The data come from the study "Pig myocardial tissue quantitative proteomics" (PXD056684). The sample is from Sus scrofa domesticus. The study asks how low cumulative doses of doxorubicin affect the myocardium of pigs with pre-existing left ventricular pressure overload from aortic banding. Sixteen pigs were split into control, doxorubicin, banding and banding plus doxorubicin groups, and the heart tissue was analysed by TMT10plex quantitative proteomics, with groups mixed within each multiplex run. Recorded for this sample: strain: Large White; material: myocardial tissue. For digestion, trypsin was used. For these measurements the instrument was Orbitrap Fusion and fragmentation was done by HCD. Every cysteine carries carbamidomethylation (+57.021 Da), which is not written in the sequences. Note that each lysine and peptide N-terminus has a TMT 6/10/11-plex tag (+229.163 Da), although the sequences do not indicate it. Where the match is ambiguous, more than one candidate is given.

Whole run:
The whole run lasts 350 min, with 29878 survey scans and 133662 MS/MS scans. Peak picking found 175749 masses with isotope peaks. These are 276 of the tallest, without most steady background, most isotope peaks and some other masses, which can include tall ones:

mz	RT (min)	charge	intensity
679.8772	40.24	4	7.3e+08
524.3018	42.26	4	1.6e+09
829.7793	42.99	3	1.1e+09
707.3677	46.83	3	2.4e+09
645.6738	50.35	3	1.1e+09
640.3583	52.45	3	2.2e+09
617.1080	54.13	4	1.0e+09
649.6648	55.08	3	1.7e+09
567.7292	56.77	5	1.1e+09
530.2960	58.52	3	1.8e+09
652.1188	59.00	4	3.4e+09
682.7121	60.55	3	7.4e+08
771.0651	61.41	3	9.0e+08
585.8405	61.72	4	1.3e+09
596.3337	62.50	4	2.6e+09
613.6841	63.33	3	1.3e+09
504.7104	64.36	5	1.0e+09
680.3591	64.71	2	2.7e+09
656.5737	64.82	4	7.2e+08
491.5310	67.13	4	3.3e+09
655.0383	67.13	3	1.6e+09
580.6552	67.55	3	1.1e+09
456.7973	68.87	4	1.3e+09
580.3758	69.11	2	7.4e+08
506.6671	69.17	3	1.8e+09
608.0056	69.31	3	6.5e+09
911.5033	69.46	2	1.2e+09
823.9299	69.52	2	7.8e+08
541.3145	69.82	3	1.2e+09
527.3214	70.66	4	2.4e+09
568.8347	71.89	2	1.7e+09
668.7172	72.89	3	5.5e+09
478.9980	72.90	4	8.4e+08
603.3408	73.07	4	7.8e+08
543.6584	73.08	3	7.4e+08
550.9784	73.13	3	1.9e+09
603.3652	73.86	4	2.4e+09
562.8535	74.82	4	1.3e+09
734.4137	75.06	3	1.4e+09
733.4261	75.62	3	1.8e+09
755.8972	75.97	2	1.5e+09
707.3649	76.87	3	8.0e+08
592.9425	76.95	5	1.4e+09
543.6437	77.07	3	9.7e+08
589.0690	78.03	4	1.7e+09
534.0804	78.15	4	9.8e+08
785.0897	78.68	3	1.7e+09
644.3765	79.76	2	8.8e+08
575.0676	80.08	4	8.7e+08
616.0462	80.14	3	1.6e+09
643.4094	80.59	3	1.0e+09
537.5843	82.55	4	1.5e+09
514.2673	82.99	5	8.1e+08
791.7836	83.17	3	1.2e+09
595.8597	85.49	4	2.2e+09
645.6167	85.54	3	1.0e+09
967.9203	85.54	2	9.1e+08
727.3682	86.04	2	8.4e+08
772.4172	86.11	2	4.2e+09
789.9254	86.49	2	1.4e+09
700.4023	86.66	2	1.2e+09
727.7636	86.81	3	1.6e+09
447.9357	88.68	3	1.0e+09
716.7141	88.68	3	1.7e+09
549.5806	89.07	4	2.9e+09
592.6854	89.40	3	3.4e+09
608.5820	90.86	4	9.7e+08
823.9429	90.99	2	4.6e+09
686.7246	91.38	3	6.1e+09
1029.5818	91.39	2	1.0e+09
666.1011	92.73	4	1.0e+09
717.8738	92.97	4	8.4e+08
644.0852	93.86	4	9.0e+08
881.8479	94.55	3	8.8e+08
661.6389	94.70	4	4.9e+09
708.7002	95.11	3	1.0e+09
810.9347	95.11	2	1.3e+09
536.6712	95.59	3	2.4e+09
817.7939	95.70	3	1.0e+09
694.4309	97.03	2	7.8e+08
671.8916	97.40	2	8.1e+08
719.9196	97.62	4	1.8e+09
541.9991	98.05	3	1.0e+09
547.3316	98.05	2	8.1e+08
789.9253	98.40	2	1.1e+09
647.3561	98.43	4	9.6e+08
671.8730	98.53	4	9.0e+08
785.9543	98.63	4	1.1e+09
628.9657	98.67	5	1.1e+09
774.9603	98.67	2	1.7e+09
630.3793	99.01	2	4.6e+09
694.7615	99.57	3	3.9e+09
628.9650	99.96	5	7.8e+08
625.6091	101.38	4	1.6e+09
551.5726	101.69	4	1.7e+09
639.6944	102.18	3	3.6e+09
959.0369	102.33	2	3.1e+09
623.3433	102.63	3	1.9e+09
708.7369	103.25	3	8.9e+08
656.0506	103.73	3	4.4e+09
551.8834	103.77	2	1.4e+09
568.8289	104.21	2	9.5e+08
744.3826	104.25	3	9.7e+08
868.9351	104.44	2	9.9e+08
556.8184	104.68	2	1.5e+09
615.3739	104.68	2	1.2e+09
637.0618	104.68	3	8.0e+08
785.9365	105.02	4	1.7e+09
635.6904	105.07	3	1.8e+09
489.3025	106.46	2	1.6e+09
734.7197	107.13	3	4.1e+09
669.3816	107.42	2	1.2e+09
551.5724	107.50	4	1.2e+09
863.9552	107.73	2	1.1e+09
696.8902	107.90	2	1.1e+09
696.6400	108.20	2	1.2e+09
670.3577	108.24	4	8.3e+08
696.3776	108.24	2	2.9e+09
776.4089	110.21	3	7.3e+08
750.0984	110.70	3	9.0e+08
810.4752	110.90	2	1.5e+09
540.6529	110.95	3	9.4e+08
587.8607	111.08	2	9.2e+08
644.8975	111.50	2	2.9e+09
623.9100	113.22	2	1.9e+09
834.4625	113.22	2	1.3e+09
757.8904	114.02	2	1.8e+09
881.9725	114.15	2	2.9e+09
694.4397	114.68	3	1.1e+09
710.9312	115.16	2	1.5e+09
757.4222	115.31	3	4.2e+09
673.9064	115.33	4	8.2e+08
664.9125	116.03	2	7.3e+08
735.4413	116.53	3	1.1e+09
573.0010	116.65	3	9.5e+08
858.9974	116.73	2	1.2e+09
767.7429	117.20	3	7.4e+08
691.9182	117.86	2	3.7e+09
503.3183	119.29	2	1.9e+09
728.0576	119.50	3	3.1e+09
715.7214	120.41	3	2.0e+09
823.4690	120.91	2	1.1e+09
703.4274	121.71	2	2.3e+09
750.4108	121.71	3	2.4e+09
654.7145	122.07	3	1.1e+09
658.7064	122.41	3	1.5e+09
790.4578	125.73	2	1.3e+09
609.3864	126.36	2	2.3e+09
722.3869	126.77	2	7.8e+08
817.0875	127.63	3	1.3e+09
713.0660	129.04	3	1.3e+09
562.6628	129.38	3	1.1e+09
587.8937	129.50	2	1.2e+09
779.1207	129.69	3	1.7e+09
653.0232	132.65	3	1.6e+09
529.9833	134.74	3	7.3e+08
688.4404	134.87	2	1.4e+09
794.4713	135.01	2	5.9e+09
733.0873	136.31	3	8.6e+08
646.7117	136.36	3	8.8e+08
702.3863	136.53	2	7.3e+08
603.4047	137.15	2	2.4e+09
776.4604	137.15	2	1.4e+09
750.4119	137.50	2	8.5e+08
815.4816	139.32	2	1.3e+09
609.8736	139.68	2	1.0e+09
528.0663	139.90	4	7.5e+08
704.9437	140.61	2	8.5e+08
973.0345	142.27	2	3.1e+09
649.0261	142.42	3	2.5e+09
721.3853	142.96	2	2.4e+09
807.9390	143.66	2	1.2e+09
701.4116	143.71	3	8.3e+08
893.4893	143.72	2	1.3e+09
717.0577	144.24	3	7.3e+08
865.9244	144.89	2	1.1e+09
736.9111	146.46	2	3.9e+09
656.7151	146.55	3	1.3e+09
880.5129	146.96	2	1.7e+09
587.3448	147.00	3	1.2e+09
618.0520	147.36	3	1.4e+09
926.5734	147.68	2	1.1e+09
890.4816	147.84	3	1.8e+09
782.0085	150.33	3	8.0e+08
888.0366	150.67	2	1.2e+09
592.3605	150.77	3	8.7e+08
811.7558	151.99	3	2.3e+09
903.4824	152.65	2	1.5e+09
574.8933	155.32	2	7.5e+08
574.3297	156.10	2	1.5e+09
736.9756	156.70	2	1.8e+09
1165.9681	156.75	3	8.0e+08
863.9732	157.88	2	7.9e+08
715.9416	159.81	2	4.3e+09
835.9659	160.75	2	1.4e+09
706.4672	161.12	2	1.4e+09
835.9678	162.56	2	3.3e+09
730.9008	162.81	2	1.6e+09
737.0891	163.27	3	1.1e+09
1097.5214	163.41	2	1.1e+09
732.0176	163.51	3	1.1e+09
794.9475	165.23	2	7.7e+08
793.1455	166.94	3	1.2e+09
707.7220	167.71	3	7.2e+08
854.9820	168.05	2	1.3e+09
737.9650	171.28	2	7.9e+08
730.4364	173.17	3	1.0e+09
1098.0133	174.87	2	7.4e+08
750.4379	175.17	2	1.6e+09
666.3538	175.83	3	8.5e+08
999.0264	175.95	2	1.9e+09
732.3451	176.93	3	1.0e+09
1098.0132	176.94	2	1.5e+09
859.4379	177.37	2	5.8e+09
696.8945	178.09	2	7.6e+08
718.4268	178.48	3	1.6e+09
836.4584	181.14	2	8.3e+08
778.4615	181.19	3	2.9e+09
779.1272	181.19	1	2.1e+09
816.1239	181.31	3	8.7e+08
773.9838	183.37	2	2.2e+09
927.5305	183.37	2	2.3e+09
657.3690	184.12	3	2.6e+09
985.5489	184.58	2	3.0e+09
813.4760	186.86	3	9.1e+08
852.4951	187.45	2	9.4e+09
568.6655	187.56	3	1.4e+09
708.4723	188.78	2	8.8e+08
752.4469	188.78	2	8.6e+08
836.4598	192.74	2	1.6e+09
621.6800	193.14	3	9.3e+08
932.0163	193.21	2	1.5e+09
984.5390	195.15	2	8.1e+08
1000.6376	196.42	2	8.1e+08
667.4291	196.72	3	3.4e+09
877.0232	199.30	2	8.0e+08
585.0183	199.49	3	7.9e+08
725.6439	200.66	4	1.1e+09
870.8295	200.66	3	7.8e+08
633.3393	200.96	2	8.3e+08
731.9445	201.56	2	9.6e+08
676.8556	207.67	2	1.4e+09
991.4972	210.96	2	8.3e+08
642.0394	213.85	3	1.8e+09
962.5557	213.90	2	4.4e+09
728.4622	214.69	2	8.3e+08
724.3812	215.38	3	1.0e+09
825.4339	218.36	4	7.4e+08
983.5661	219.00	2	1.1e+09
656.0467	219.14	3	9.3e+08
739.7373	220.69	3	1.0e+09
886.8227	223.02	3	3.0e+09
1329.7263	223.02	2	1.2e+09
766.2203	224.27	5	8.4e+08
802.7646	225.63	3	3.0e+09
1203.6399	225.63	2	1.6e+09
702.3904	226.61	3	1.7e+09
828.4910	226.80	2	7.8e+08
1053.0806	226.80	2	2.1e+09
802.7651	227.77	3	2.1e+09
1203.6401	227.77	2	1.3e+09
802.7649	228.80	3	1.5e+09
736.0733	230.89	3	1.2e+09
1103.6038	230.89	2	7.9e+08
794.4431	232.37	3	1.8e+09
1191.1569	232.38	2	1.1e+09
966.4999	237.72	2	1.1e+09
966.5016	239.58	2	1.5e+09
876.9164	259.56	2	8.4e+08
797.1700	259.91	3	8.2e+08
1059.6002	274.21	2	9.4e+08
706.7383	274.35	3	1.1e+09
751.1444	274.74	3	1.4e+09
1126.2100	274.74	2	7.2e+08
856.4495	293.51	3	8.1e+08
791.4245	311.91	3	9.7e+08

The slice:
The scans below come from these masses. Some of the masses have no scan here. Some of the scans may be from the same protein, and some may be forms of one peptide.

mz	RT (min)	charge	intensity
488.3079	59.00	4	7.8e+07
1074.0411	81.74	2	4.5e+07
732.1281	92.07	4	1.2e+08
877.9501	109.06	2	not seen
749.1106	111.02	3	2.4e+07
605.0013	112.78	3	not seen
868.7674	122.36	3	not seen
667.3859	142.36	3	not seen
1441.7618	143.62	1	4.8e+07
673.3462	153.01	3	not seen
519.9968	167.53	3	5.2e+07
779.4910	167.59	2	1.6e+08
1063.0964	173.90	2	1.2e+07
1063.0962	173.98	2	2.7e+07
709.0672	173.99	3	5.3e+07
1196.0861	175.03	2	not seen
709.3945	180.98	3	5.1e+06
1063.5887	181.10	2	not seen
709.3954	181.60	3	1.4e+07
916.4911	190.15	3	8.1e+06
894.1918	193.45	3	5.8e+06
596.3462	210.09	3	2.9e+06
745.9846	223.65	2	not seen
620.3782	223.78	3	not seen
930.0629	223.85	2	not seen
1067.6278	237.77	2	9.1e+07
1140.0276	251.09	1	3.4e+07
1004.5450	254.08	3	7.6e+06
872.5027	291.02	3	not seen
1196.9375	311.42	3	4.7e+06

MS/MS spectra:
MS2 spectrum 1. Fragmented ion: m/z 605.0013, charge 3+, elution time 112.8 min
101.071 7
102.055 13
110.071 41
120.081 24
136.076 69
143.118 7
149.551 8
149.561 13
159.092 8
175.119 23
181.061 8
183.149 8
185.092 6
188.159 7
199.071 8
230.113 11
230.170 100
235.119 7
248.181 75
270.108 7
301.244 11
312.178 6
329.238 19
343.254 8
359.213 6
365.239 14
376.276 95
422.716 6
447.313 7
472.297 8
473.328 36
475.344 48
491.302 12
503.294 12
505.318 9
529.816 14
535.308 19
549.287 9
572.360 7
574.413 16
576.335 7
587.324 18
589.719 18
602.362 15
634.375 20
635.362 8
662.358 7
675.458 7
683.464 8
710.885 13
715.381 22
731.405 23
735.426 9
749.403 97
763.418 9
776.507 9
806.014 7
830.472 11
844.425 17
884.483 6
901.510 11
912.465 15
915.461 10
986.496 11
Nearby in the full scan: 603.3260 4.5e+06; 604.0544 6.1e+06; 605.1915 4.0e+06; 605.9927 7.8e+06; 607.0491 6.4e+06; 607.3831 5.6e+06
Peptide call: no peptide assigned
Part of the spectrum fits: EIDQEAAVEVSQLR (3+), giving y1 175.119, b2 472.297, y4 503.294, b3 587.324, y5 602.362, b4 715.381, y6 731.405, y7 830.472, b5 844.425, y8 901.510, b6 915.461, b7 986.496

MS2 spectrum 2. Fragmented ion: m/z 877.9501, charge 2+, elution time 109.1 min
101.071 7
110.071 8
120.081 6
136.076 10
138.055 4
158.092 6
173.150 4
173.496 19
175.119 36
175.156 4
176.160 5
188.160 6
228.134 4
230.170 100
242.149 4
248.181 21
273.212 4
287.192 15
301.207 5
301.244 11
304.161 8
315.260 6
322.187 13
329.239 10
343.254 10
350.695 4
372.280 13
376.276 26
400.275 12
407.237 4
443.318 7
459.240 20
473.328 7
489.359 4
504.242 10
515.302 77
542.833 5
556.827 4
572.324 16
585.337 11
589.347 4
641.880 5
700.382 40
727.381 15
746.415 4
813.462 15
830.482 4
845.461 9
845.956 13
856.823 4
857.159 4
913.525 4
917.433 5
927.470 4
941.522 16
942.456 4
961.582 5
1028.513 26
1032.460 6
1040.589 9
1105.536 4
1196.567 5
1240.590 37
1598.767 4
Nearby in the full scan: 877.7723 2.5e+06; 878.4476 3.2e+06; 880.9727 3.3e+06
Peptide call: GLDPDTNYQFTVR
Confidence: 99%
Source protein: Pikachurin (A0A480XTV1)
Assigned peaks: {"imm. Q": 101.071, "imm. F": 120.081, "imm. Y": 136.076, "y1-NH3": 158.092, "y1": 175.119, "tag ion": 230.170, "b1": 287.192, "a2": 372.280, "b2": 400.275, "b3": 515.302, "b5": 727.381, "y7": 927.470, "y8": 1028.513, "b8": 1105.536, "y10": 1240.590}

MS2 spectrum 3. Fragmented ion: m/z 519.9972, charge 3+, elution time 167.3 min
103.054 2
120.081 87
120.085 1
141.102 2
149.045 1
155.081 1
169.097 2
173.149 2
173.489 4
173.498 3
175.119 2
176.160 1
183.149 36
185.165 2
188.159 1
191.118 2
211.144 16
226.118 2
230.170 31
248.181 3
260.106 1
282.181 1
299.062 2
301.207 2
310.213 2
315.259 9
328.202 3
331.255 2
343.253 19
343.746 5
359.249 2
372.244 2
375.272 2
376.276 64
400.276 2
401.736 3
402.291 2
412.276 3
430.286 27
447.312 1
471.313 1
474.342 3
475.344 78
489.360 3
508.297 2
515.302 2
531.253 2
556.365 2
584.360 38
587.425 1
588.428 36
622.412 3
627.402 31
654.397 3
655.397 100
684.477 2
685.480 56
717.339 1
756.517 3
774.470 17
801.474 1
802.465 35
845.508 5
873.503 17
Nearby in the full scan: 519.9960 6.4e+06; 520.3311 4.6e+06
Peptide call: ISPGAFAPLVK
Confidence: 99%
Source protein: Decorin (DCN, Q9XSD9)
Assigned peaks: {"imm. F": 120.081, "internal-AP-CO": 141.102, "internal-PG": 155.081, "internal-AP": 169.097, "internal-PL-CO": 183.149, "internal-PL": 211.144, "internal-PGA": 226.118, "tag ion": 230.170, "internal-APL": 282.181, "internal-PLV": 310.213, "a1": 315.259, "b1": 343.253, "y1-NH3": 359.249, "y1": 376.276, "a2": 402.291, "b2-H2O": 412.276, "b2": 430.286, "y2": 475.344, "a4": 556.365, "b4": 584.360, "y3": 588.428, "a5": 627.402, "b5": 655.397, "y4": 685.480, "y5": 756.517, "a6": 774.470, "b6": 802.465, "a7": 845.508, "b7": 873.503}

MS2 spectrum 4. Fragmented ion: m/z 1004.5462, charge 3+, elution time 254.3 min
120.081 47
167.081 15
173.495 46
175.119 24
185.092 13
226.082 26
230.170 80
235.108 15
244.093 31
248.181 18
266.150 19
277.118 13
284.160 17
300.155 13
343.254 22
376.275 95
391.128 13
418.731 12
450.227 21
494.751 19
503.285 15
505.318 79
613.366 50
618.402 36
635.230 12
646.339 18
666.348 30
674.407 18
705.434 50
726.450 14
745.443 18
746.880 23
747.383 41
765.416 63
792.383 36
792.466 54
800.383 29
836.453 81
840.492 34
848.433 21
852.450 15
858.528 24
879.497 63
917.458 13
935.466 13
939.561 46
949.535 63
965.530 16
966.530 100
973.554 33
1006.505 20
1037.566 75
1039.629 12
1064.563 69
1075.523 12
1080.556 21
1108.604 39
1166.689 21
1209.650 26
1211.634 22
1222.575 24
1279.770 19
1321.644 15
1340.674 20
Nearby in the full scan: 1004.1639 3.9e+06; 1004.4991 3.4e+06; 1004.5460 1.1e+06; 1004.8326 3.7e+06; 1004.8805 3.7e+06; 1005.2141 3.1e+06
Peptide call: ETWTTSASEVQPSVLQVVNLPIVER
Confidence: 99%
Source protein: Prothrombin (F2, Q19AZ8)
Assigned peaks: {"y1": 175.119, "tag ion": 230.170, "y5": 613.366, "b3": 646.339, "y6": 726.450, "b4": 747.383, "y7": 840.492, "b5": 848.433, "b6-H2O": 917.458, "b6": 935.466, "y8": 939.561, "b7": 1006.505, "b8-H2O": 1075.523, "y10": 1166.689, "b9": 1222.575, "y11": 1279.770, "b10": 1321.644}

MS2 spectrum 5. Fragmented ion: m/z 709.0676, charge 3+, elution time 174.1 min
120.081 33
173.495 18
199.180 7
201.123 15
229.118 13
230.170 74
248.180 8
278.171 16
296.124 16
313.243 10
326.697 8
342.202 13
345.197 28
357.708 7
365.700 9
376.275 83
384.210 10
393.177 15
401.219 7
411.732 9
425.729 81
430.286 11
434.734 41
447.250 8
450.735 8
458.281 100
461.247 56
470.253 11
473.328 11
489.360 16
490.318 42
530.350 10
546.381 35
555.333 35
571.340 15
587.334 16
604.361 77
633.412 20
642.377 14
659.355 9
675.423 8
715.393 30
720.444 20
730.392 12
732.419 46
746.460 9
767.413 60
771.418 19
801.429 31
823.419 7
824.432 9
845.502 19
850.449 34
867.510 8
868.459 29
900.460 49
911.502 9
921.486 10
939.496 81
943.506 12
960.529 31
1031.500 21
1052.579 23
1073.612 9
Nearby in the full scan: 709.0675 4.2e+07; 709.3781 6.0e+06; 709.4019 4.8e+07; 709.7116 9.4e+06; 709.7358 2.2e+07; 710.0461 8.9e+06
Peptide call: DLPPDTALLDLQNNK
Confidence: 99%
Source protein: Decorin (DCN, Q9XSD9)
Assigned peaks: {"internal-LD-CO": 201.123, "internal-LD": 229.118, "tag ion": 230.170, "internal-LLD": 342.202, "b1": 345.197, "y1": 376.275, "a2": 430.286, "b2": 458.281, "y2": 490.318, "b3": 555.333, "y3-NH3": 587.334, "y3": 604.361, "y4-NH3": 715.393, "y4": 732.419, "b5": 767.413, "y5": 845.502, "b6-H2O": 850.449, "b6": 868.459, "a7": 911.502, "b7-H2O": 921.486, "b7": 939.496, "y6-NH3": 943.506, "y6": 960.529, "b8": 1052.579, "y7": 1073.612}

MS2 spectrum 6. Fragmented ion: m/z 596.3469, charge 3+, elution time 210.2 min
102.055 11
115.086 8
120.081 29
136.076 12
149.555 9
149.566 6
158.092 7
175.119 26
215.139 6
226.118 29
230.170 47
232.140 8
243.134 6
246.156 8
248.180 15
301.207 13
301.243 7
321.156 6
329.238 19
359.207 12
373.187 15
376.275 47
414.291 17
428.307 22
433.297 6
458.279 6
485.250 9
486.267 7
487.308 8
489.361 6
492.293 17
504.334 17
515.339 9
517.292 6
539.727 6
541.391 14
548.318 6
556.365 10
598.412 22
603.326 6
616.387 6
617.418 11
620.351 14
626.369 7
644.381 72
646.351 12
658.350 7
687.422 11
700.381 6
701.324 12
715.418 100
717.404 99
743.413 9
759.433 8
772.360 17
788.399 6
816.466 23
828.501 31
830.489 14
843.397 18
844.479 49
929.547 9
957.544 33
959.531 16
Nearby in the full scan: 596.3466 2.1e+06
Peptide call: AITEAIEIPQFIGR
Confidence: 99%
Source protein: Pikachurin (A0A480XTV1)
Assigned peaks: {"imm. E": 102.055, "imm. F": 120.081, "y1-NH3": 158.092, "y1": 175.119, "internal-IT": 215.139, "internal-PQ": 226.118, "tag ion": 230.170, "y2": 232.140, "internal-IE": 243.134, "b1": 301.207, "y6++": 359.207, "internal-PQF": 373.187, "b2": 414.291, "y4": 492.293, "b3": 515.339, "y5-NH3": 603.326, "a4": 616.387, "y5": 620.351, "b4-H2O": 626.369, "b4": 644.381, "a5": 687.422, "y6-NH3": 700.381, "b5": 715.418, "y6": 717.404, "b6": 828.501, "y7": 830.489, "a7": 929.547, "b7": 957.544, "y8": 959.531}

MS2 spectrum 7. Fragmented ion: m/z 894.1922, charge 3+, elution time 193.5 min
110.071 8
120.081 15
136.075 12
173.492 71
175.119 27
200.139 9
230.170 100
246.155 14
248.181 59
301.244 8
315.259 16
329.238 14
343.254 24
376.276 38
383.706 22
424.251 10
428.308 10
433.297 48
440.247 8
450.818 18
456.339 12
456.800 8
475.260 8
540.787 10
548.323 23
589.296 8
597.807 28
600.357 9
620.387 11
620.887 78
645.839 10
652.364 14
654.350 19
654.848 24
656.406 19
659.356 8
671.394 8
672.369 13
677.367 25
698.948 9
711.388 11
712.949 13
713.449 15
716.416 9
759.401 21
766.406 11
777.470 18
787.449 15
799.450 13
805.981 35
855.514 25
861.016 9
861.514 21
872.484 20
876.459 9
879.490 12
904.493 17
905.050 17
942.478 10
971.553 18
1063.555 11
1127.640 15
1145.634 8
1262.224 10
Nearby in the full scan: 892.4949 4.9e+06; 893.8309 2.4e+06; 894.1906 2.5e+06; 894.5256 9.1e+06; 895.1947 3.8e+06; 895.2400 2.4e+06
Peptide call: LLSKPQDALEGVVLSPSLEAR
Confidence: 99%
Source protein: von Willebrand factor A domain containing 1 (LOC100525876, A0A4X1WAA7)
Assigned peaks: {"y1": 175.119, "tag ion": 230.170, "y2": 246.155, "a1": 315.259, "b1": 343.254, "b4++": 450.818, "b2": 456.339, "b7++": 620.887, "b8++": 656.406, "y6": 672.369, "b9++": 712.949, "b9++ iso1": 713.449, "y7": 759.401, "b10++": 777.470, "b11++": 805.981, "b12++": 855.514, "y8": 872.484, "b13++": 905.050, "y9": 971.553, "y11": 1127.640}

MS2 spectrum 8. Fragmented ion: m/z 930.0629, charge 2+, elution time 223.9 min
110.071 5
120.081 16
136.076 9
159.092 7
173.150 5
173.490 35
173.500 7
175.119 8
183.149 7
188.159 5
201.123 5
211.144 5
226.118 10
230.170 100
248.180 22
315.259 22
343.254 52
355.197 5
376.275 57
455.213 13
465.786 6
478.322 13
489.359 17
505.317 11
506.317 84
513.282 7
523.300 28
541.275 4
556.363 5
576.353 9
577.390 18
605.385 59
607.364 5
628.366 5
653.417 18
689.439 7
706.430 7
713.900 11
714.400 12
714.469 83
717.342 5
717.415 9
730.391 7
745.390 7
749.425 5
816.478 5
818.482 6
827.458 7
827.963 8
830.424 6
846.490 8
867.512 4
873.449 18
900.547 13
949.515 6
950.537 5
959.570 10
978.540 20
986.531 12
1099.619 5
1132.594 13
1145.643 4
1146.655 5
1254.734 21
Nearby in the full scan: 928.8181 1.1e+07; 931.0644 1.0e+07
Peptide call: LYVPGSLWPQIK
Confidence: 99%
Source protein: Multifunctional fusion protein (A0A8D0W9Q0)
Assigned peaks: {"imm. Y": 136.076, "imm. W": 159.092, "internal-SL": 201.123, "internal-PQ": 226.118, "tag ion": 230.170, "a1": 315.259, "b1": 343.254, "internal-PGSL": 355.197, "y1": 376.275, "a2": 478.322, "y2": 489.359, "b2": 506.317, "internal-PGSLW": 541.275, "a3": 577.390, "b3": 605.385, "y4": 714.469, "b6": 846.490, "y5": 900.547, "b7": 959.570, "b8": 1145.643, "b8 iso1": 1146.655, "y9": 1254.734}

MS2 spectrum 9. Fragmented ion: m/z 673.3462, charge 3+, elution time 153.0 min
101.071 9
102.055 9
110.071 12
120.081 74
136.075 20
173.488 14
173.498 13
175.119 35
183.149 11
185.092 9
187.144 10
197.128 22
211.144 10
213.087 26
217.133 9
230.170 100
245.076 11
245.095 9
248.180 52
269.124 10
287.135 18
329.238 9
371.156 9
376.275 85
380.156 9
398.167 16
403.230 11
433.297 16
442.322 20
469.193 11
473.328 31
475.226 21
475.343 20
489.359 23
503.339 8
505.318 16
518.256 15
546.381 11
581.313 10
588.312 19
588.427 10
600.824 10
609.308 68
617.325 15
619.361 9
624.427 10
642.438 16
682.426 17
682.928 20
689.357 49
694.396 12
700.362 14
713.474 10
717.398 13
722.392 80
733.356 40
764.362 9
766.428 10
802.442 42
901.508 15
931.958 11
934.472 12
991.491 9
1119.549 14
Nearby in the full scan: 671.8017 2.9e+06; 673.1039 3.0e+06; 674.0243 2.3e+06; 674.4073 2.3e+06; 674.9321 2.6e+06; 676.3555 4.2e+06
Peptide call: TTADDFQPFFNEK
Confidence: 90%
Source protein: Prothrombin (F2, Q19AZ8)
Assigned peaks: {"imm. Q": 101.071, "imm. E": 102.055, "imm. F": 120.081, "tag ion": 230.170, "y1": 376.275, "y2": 505.318, "y3": 619.361, "b5": 733.356, "y4": 766.428}

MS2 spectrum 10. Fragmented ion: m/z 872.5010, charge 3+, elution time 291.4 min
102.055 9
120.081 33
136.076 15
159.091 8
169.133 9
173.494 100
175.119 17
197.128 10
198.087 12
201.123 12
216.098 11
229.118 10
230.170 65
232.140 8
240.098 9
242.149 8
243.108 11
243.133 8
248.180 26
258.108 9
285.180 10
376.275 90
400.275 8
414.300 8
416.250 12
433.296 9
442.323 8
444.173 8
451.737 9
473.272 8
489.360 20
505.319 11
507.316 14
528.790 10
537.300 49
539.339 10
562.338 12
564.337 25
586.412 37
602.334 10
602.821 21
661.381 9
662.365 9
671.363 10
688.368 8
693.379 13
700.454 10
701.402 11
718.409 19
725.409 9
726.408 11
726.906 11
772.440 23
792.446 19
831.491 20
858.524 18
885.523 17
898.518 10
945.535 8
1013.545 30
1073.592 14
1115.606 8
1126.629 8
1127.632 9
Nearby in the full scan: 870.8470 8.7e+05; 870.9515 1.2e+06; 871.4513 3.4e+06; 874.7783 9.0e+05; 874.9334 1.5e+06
Peptide call: AVFNGLNQMIVVELGTNPLK
Confidence: 99%
Source protein: Decorin (DCN, Q9XSD9)
Assigned peaks: {"imm. E": 102.055, "imm. F": 120.081, "tag ion": 230.170, "y1": 376.275, "b2": 400.275, "y2": 489.360, "y3": 586.412, "b4": 661.381, "y4": 700.454, "b5": 718.409, "y19+++": 772.440, "b6": 831.491, "y6": 858.524, "b7": 945.535, "b8": 1073.592}

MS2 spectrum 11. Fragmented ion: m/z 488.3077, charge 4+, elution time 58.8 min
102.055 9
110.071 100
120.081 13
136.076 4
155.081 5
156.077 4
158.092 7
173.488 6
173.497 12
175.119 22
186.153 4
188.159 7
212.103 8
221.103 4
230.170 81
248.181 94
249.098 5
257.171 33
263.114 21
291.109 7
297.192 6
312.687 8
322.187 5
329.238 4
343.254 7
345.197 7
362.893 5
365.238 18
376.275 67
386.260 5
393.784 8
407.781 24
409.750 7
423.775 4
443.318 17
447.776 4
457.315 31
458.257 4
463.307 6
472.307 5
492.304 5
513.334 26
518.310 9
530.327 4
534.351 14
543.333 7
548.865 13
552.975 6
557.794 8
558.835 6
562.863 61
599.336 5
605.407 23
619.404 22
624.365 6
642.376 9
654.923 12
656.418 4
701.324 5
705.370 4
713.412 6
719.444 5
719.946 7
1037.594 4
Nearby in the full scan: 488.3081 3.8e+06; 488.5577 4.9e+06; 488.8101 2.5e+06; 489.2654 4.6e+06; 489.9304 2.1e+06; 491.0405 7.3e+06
Peptide call: LNKVPGGLAEHK
Confidence: 99%
Source protein: Decorin (DCN, Q9XSD9)
Assigned peaks: {"imm. E": 102.055, "imm. H": 110.071, "internal-PG": 155.081, "internal-PGG": 212.103, "tag ion": 230.170, "y2++": 257.171, "y3-H2O++": 312.687, "b1": 343.254, "y1": 376.275, "b3++": 407.781, "b4++": 457.315, "internal-NK": 472.307, "y2": 513.334, "b6++": 534.351, "b7++": 562.863, "b8++": 619.404, "y3-H2O": 624.365, "y3": 642.376, "b9++": 654.923, "y4": 713.412, "b10++": 719.444, "b10++ iso1": 719.946, "y8": 1037.594}

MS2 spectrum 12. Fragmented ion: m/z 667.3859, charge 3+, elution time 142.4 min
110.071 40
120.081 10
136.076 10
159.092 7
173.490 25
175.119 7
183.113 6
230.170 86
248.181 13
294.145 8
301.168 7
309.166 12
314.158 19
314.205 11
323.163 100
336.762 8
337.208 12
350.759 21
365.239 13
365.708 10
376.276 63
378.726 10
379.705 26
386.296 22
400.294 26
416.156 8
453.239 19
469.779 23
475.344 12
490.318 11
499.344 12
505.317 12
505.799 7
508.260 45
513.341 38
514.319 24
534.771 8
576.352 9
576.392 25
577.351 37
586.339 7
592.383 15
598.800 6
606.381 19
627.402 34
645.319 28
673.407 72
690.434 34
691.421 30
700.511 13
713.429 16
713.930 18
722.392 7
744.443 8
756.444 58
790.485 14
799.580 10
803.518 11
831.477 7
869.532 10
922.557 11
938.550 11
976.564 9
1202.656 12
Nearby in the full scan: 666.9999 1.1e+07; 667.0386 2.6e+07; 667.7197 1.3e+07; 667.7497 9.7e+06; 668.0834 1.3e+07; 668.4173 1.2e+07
Peptide call: GNLLELSAAASAPAEK
Confidence: 99%
Source protein: von Willebrand factor A domain containing 1 (LOC100525876, A0A4X1WAA7)
Assigned peaks: {"tag ion": 230.170, "y4++": 337.208, "y1": 376.276, "y2": 505.317, "b3": 514.319, "y3": 576.352, "b4": 627.402, "y4": 673.407, "y5": 744.443, "b5": 756.444, "y6": 831.477, "b6": 869.532, "b7-H2O": 938.550}
Another precursor seems to contribute: LKVPEWVDTVK (3+), giving y2 475.344, y3 576.392, y4 691.421, b2 700.511, y5 790.485, b3 799.580, y6 976.564, y8 1202.656

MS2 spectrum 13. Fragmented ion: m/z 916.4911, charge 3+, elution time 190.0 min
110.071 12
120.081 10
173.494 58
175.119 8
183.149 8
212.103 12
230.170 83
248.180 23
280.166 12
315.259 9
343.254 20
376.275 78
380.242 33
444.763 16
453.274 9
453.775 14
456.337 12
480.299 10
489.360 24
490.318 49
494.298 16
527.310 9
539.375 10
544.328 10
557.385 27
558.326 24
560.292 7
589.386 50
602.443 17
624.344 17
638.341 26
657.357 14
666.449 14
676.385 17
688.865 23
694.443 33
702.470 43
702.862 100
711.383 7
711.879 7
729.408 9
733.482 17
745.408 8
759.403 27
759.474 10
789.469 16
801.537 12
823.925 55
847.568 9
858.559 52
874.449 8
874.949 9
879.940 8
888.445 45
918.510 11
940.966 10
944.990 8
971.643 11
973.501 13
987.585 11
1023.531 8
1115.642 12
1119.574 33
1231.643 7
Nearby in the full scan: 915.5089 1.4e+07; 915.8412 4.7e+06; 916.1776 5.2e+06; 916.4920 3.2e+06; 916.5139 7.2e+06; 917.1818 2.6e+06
Peptide call: FAVELEGQQPISVPPSTNSVVYR as its M+1 isotope
Confidence: 60%
Other contenders: other (40%)
Source protein: Multifunctional fusion protein (A0A8D0W9Q0), if the peptide is right
Assigned peaks: {"imm. F": 120.081, "y1": 175.119, "tag ion": 230.170, "y10++": 560.292, "b4": 676.385, "b5": 789.469, "b6": 918.510, "y10": 1119.574, "b9": 1231.643}

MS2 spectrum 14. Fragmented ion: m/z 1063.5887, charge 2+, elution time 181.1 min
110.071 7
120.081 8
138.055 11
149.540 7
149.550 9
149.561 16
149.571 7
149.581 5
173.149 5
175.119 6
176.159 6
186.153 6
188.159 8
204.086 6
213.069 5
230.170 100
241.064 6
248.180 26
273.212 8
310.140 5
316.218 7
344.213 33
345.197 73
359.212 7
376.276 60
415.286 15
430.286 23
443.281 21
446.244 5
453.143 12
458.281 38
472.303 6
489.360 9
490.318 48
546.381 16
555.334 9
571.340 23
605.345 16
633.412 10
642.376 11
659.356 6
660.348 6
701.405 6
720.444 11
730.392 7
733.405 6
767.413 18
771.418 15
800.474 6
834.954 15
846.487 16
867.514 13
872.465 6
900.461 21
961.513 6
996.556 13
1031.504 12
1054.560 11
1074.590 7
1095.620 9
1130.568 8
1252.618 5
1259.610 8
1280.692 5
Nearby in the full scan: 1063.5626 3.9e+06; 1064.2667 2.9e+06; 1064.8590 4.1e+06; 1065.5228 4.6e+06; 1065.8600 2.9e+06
Compared with scan 5, this peptide measures about 0.98 Da heavier. Recurring here: that scan's b1, b2, b3, b5, y1 and y2. Moved by the same mass: that scan's y3 to 605.345, y4 to 733.405, y5 to 846.487, y6 to 961.513, y7 to 1074.590.
Peptide call: DLPPDTALLDLQN(deam)NK
Confidence: 98%
Source protein: Decorin (DCN, Q9XSD9)
Assigned peaks: {"tag ion": 230.170, "internal-PPD": 310.140, "b1": 345.197, "y1": 376.276, "a2": 430.286, "b2": 458.281, "y2": 490.318, "b3": 555.334, "y3": 605.345, "y4": 733.405, "b5": 767.413, "y13++": 834.954, "y5": 846.487, "y6": 961.513, "y7": 1074.590, "b10": 1280.692}

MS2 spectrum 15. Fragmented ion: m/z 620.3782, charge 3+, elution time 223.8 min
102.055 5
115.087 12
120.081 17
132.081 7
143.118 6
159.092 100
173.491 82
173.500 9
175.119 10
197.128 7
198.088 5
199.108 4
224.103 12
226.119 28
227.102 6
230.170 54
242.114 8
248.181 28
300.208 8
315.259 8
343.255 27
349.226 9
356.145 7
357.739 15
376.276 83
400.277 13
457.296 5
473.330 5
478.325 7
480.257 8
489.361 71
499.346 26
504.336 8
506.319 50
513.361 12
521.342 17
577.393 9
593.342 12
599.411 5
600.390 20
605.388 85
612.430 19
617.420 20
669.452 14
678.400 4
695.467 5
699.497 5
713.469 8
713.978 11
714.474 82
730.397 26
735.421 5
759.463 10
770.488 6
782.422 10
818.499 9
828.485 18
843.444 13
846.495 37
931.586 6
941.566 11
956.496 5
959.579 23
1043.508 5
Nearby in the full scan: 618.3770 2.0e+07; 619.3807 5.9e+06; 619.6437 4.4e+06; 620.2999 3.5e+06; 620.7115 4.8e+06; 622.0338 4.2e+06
The same neutral mass as scan 8, in a different charge state and at about the same time. The peaks in common include that scan's b1, b2, b3, b6, b7, y1, y2 and y4.
Peptide call: LYVPGSLWPQIK
Confidence: 99%
Source protein: Multifunctional fusion protein (A0A8D0W9Q0)
Assigned peaks: {"imm. W": 159.092, "internal-VP": 197.128, "internal-PGS-H2O": 224.103, "internal-PQ": 226.119, "tag ion": 230.170, "internal-PGS": 242.114, "a1": 315.259, "b1": 343.255, "y4-NH3++": 349.226, "y4++": 357.739, "y1": 376.276, "a2": 478.325, "y2": 489.361, "b2": 506.319, "a3": 577.393, "y3-H2O": 599.411, "y3-NH3": 600.390, "b3": 605.388, "y3": 617.420, "y4": 714.474, "b5": 759.463, "a6": 818.499, "b6-H2O": 828.485, "b6": 846.495, "a7": 931.586, "b7-H2O": 941.566, "b7": 959.579}

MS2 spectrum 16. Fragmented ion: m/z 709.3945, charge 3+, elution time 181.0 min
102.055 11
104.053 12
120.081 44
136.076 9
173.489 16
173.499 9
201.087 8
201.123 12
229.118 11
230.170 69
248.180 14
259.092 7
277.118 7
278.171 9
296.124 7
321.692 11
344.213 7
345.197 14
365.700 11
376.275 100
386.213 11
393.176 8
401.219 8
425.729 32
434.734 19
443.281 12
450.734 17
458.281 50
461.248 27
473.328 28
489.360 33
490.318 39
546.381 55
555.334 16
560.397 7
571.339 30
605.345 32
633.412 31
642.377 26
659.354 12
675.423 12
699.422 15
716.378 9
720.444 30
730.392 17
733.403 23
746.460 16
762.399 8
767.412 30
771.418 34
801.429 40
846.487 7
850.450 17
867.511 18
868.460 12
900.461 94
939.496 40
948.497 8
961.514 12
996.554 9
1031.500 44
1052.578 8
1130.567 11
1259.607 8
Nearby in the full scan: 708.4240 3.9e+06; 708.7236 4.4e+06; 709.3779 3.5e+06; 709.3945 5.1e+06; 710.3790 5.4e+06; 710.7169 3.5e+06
Same neutral mass as scan 14, at another charge and at about the same time. Recurring here: scan 14's b3, b5, y1, y2, y3, y4, y5 and y6.
Peptide call: DLPPDTALLDLQN(deam)NK
Confidence: 98%
Source protein: Decorin (DCN, Q9XSD9)
Assigned peaks: {"tag ion": 230.170, "b1": 345.197, "y1": 376.275, "b2": 458.281, "y2": 490.318, "b3": 555.334, "y3": 605.345, "y4-NH3": 716.378, "y4": 733.403, "b5": 767.412, "y5": 846.487, "b6-H2O": 850.450, "b6": 868.460, "b7": 939.496, "y6": 961.514, "b8": 1052.578}

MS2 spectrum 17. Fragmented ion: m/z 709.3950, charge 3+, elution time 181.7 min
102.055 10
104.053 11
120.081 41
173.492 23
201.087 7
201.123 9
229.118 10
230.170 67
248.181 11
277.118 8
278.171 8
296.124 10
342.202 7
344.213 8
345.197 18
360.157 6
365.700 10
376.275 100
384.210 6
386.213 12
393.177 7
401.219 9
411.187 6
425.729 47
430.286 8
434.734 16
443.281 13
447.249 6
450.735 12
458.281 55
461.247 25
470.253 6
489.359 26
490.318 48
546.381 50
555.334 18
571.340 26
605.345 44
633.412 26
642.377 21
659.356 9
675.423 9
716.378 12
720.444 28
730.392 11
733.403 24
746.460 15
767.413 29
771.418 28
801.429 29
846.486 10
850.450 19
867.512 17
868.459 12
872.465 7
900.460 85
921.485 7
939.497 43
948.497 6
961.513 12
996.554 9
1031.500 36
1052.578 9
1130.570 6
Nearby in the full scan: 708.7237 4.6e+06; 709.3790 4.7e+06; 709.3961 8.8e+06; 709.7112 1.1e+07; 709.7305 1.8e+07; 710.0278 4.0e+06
The same neutral mass as scan 14, at another charge. Recurring here: scan 14's b3, b5, y1, y2, y3, y4, y5 and y6.
Peptide call: DLPPDTALLDLQN(deam)NK
Confidence: 98%
Source protein: Decorin (DCN, Q9XSD9)
Assigned peaks: {"tag ion": 230.170, "internal-LLD": 342.202, "b1": 345.197, "y1": 376.275, "internal-PPDT": 411.187, "a2": 430.286, "b2": 458.281, "y2": 490.318, "b3": 555.334, "y3": 605.345, "y4-NH3": 716.378, "y4": 733.403, "b5": 767.413, "y5": 846.486, "b6-H2O": 850.450, "b6": 868.459, "b7-H2O": 921.485, "b7": 939.497, "y6": 961.513, "b8": 1052.578}

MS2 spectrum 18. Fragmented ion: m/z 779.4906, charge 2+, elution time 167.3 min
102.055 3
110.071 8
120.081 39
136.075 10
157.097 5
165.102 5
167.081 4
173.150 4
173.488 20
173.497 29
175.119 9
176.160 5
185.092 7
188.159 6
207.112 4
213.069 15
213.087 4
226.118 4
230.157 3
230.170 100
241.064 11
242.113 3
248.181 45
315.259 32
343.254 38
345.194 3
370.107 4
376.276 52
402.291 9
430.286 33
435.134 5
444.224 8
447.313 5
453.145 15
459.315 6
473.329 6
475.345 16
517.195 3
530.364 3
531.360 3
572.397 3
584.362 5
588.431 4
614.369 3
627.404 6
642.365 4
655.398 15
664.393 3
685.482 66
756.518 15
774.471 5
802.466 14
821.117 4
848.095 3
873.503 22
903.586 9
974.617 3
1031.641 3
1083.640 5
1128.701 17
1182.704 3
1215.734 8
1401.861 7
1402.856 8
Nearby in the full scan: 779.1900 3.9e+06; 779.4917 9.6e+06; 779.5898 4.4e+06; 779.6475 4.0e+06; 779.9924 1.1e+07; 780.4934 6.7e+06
Same neutral mass as scan 3, at another charge and at about the same time. Shared peaks include scan 3's b5, b6, b7, y1, y2, y3, y4 and y5.
Peptide call: ISPGAFAPLVK
Confidence: 99%
Source protein: Decorin (DCN, Q9XSD9)
Assigned peaks: {"imm. F": 120.081, "internal-SP-CO": 157.097, "internal-SP-H2O": 167.081, "internal-SP": 185.092, "internal-PGA": 226.118, "tag ion": 230.170, "internal-SPG": 242.113, "a1": 315.259, "b1": 343.254, "y1": 376.276, "a2": 402.291, "b2": 430.286, "internal-PGAFA": 444.224, "y2": 475.345, "b4": 584.362, "y3": 588.431, "a5": 627.404, "b5": 655.398, "y4": 685.482, "y5": 756.518, "a6": 774.471, "b6": 802.466, "b7": 873.503, "y6": 903.586, "y7": 974.617, "y8": 1031.641, "b9": 1083.640, "y9": 1128.701, "b10": 1182.704, "y10": 1215.734}

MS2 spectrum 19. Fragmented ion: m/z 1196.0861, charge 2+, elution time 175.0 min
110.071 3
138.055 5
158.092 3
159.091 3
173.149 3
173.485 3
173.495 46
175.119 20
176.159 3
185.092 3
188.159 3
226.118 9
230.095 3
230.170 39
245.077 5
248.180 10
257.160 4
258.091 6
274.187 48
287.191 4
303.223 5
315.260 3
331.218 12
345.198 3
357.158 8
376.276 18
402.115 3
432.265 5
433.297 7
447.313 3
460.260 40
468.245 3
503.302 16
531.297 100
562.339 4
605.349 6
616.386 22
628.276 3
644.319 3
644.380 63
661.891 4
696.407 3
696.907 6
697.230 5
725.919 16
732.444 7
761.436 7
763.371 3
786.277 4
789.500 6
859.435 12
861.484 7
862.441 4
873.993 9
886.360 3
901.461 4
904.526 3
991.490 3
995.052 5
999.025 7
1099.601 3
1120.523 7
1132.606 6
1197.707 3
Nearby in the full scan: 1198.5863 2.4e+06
Peptide call: TEAIPCVVGDEEVWTSDVR
Confidence: 99%
Source protein: Multifunctional fusion protein (A0A8D0W9Q0)
Assigned peaks: {"y1-NH3": 158.092, "imm. W": 159.091, "y1": 175.119, "internal-PC-CO": 230.095, "tag ion": 230.170, "internal-DE": 245.077, "y2-NH3": 257.160, "internal-PC": 258.091, "y2": 274.187, "a1": 303.223, "b1": 331.218, "internal-PCV": 357.158, "a2": 432.265, "b2": 460.260, "a3": 503.302, "b3": 531.297, "a4": 616.386, "internal-PCVVGD": 628.276, "b4": 644.380, "y6": 763.371, "y7": 862.441, "b6": 901.461, "y8": 991.490, "b8": 1099.601, "y9": 1120.523}

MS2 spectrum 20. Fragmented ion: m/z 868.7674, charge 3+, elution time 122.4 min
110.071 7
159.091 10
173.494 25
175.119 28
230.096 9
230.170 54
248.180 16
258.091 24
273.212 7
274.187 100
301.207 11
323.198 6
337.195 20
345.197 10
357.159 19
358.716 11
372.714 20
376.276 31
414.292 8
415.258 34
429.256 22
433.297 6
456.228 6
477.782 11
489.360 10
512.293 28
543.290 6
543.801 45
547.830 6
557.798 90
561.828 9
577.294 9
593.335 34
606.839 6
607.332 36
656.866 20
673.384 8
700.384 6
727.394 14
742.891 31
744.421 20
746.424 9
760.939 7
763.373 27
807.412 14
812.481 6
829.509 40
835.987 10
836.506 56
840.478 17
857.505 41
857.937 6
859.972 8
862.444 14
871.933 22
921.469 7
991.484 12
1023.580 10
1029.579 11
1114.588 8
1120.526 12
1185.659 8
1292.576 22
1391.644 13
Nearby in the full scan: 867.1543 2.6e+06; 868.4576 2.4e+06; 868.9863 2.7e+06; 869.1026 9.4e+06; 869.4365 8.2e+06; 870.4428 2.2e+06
Compared with scan 19, the neutral mass is about 213.12 Da heavier. Recurring here: scan 19's y1, y2, y6, y7, y8 and y9. Moved by the same mass: scan 19's b2 to 673.384 (b4 here), b3 to 744.421 (b5 here), b4 to 857.505 (b6 here), b6 to 1114.588 (b8 here).
Peptide call: GRTEAIPCVVGDEEVWTSDVR
Confidence: 99%
Source protein: Multifunctional fusion protein (A0A8D0W9Q0)
Assigned peaks: {"imm. W": 159.091, "y1": 175.119, "internal-PC-CO": 230.096, "tag ion": 230.170, "internal-PC": 258.091, "y2": 274.187, "b4++": 337.195, "internal-PCV": 357.159, "b5++": 372.714, "b6++": 429.256, "internal-PCVV": 456.228, "b7++": 477.782, "b8++": 557.798, "y5": 577.294, "b9++": 607.332, "b10++": 656.866, "b4": 673.384, "b5-NH3": 727.394, "b12++": 742.891, "b5": 744.421, "y6": 763.373, "b13++": 807.412, "a6": 829.509, "b6-NH3": 840.478, "b6": 857.505, "y7": 862.444, "b14++": 871.933, "b15++": 921.469, "y8": 991.484, "b8": 1114.588, "y9": 1120.526, "y11": 1292.576, "y12": 1391.644}

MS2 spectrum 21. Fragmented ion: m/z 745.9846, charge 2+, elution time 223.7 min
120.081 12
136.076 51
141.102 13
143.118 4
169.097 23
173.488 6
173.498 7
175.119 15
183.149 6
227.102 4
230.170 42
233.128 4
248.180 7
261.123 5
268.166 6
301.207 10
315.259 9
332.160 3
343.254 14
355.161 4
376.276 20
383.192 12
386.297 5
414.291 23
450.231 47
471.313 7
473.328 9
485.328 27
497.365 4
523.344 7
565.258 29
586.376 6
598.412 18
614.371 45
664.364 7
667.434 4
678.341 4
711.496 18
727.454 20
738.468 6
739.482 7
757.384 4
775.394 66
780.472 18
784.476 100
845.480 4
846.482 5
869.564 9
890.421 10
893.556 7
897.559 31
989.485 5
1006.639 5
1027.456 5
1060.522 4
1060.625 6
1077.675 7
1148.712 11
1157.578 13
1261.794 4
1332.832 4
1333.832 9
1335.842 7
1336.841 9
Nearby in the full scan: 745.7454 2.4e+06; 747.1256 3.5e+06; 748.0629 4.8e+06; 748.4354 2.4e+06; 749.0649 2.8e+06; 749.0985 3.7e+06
Peptide call: LAALLPLGPGALR
Confidence: 99%
Source protein: von Willebrand factor A domain containing 1 (LOC100525876, A0A4X1WAA7)
Assigned peaks: {"y1": 175.119, "tag ion": 230.170, "a1": 315.259, "b1": 343.254, "a2": 386.297, "b2": 414.291, "b3": 485.328, "b4": 598.412, "b5": 711.496, "y8": 780.472, "y9": 893.556, "y10": 1006.639, "y11": 1077.675, "y12": 1148.712}

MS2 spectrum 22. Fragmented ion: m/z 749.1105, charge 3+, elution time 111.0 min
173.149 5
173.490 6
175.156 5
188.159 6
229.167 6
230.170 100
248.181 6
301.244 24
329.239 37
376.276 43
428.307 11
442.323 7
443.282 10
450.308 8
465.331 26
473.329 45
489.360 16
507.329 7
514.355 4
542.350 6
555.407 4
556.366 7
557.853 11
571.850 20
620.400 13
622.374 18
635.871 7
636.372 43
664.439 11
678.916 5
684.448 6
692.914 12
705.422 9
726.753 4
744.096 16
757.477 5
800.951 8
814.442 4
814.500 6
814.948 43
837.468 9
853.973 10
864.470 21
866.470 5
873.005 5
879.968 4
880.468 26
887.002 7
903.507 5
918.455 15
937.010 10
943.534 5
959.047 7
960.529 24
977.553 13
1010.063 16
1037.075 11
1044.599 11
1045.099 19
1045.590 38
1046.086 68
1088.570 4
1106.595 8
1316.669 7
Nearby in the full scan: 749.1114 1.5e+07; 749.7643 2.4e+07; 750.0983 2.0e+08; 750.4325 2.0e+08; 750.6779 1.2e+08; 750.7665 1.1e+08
Peptide call: VVQCSDLGLDKVPK
Confidence: 99%
Source protein: Decorin (DCN, Q9XSD9)
Assigned peaks: {"tag ion": 230.170, "a1": 301.244, "b1": 329.239, "y1": 376.276, "b2": 428.307, "y4++": 465.331, "y2": 473.329, "b3": 556.366, "y8++": 664.439, "b11++": 837.468, "b12++": 887.002, "b6": 918.455, "y13++": 959.047, "b8": 1088.570, "b10": 1316.669}
Another precursor seems to contribute: VNVKNEEIDEMIK (3+), giving b2 443.282, y2 489.360, b3 542.350, y3 620.400, y5 864.470, y6 977.553, y7 1106.595

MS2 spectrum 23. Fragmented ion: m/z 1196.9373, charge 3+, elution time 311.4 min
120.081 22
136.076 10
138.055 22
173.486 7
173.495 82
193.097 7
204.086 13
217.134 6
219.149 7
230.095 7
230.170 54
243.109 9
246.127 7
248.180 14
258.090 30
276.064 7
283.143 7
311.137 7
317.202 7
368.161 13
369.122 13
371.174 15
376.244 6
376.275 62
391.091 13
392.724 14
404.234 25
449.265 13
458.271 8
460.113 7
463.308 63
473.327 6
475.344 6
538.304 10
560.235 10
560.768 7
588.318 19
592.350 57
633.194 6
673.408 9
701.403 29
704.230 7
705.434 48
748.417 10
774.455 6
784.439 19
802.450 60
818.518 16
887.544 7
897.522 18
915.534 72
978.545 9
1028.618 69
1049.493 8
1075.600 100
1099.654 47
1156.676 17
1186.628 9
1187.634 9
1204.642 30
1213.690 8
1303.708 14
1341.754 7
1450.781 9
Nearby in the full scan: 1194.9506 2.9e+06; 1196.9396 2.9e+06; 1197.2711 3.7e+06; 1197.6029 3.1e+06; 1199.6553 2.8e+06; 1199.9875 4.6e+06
Peptide call: SSPSLTILAGGQCDDSVGYFVEPCIIESK as its M+1 isotope
Confidence: 99%
Source protein: Multifunctional fusion protein (A0A8D0W9Q0)
Assigned peaks: {"imm. F": 120.081, "imm. Y": 136.076, "internal-PC-CO": 230.095, "tag ion": 230.170, "internal-GGQ": 243.109, "internal-PC": 258.090, "internal-CD": 276.064, "internal-YF-CO": 283.143, "internal-YF": 311.137, "b1": 317.202, "internal-GYF": 368.161, "internal-PCI": 371.174, "y1": 376.275, "internal-CDD": 391.091, "b2": 404.234, "y2": 463.308, "y7++": 538.304, "b4": 588.318, "y3": 592.350, "a5": 673.408, "b5": 701.403, "y4": 705.434, "a6": 774.455, "b6-H2O": 784.439, "b6": 802.450, "y5": 818.518, "a7": 887.544, "b7-H2O": 897.522, "b7": 915.534, "y6": 978.545, "b8": 1028.618, "y7": 1075.600, "b9": 1099.654, "b10": 1156.676, "y8-H2O": 1186.628, "y8-H2O iso1": 1187.634, "y8": 1204.642, "b11": 1213.690, "y9": 1303.708, "b12": 1341.754, "y10": 1450.781}

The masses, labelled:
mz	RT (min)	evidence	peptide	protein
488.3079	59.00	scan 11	LNKVPGGLAEHK	DCN
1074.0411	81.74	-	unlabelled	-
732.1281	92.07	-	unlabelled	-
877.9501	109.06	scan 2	GLDPDTNYQFTVR	Pikachurin (A0A480XTV1)
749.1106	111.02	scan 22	VVQCSDLGLDKVPK	DCN
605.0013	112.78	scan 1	unlabelled	-
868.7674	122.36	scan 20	GRTEAIPCVVGDEEVWTSDVR	Multifunctional fusion protein (A0A8D0W9Q0)
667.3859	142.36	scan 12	GNLLELSAAASAPAEK	von Willebrand factor A domain containing 1 (A0A4X1WAA7)
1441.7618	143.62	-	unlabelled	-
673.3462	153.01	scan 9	TTADDFQPFFNEK	F2
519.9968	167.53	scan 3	ISPGAFAPLVK	DCN
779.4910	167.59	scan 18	ISPGAFAPLVK	DCN
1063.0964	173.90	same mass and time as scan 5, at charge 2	DLPPDTALLDLQNNK	DCN
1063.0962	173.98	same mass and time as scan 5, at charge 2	DLPPDTALLDLQNNK	DCN
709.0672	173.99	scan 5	DLPPDTALLDLQNNK	DCN
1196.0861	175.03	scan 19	TEAIPCVVGDEEVWTSDVR	Multifunctional fusion protein (A0A8D0W9Q0)
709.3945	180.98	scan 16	DLPPDTALLDLQN(deam)NK	DCN
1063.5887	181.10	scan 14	DLPPDTALLDLQN(deam)NK	DCN
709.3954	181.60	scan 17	DLPPDTALLDLQN(deam)NK	DCN
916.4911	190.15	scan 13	FAVELEGQQPISVPPSTNSVVYR as its M+1 isotope (uncertain)	Multifunctional fusion protein (A0A8D0W9Q0), if the peptide is right
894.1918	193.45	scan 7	LLSKPQDALEGVVLSPSLEAR	von Willebrand factor A domain containing 1 (A0A4X1WAA7)
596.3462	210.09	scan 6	AITEAIEIPQFIGR	Pikachurin (A0A480XTV1)
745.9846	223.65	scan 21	LAALLPLGPGALR	von Willebrand factor A domain containing 1 (A0A4X1WAA7)
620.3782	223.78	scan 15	LYVPGSLWPQIK	Multifunctional fusion protein (A0A8D0W9Q0)
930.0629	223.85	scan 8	LYVPGSLWPQIK	Multifunctional fusion protein (A0A8D0W9Q0)
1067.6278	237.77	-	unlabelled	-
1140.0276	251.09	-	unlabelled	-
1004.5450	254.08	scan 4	ETWTTSASEVQPSVLQVVNLPIVER	F2
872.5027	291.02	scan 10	AVFNGLNQMIVVELGTNPLK	DCN
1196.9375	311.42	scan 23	SSPSLTILAGGQCDDSVGYFVEPCIIESK as its M+1 isotope	Multifunctional fusion protein (A0A8D0W9Q0)

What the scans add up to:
- Scans 2 and 6: 2 peptides of Pikachurin (A0A480XTV1). These scans cover residues 214-226 and 832-845 of its 1019 residues.
- Scans 3, 5, 10, 11, 14, 16, 17, 18 and 22: 5 peptides of Decorin (DCN, Q9XSD9). These scans cover residues 65-93, 121-131, 169-188 and 282-293 of its 360 residues.
- Scans 4 and 9: 2 peptides of Prothrombin (F2, Q19AZ8). These scans cover residues 316-328 and 510-534 of its 623 residues.
- Scans 7, 12 and 21: 3 peptides of von Willebrand factor A domain containing 1 (LOC100525876, A0A4X1WAA7). These scans cover residues 97-109, 210-225 and 410-430 of its 689 residues.
- Scans 8, 15, 19, 20 and 23: 4 peptides of Multifunctional fusion protein (A0A8D0W9Q0). These scans cover residues 113-133, 408-419 and 463-491 of its 617 residues. Scan 13 may belong here too.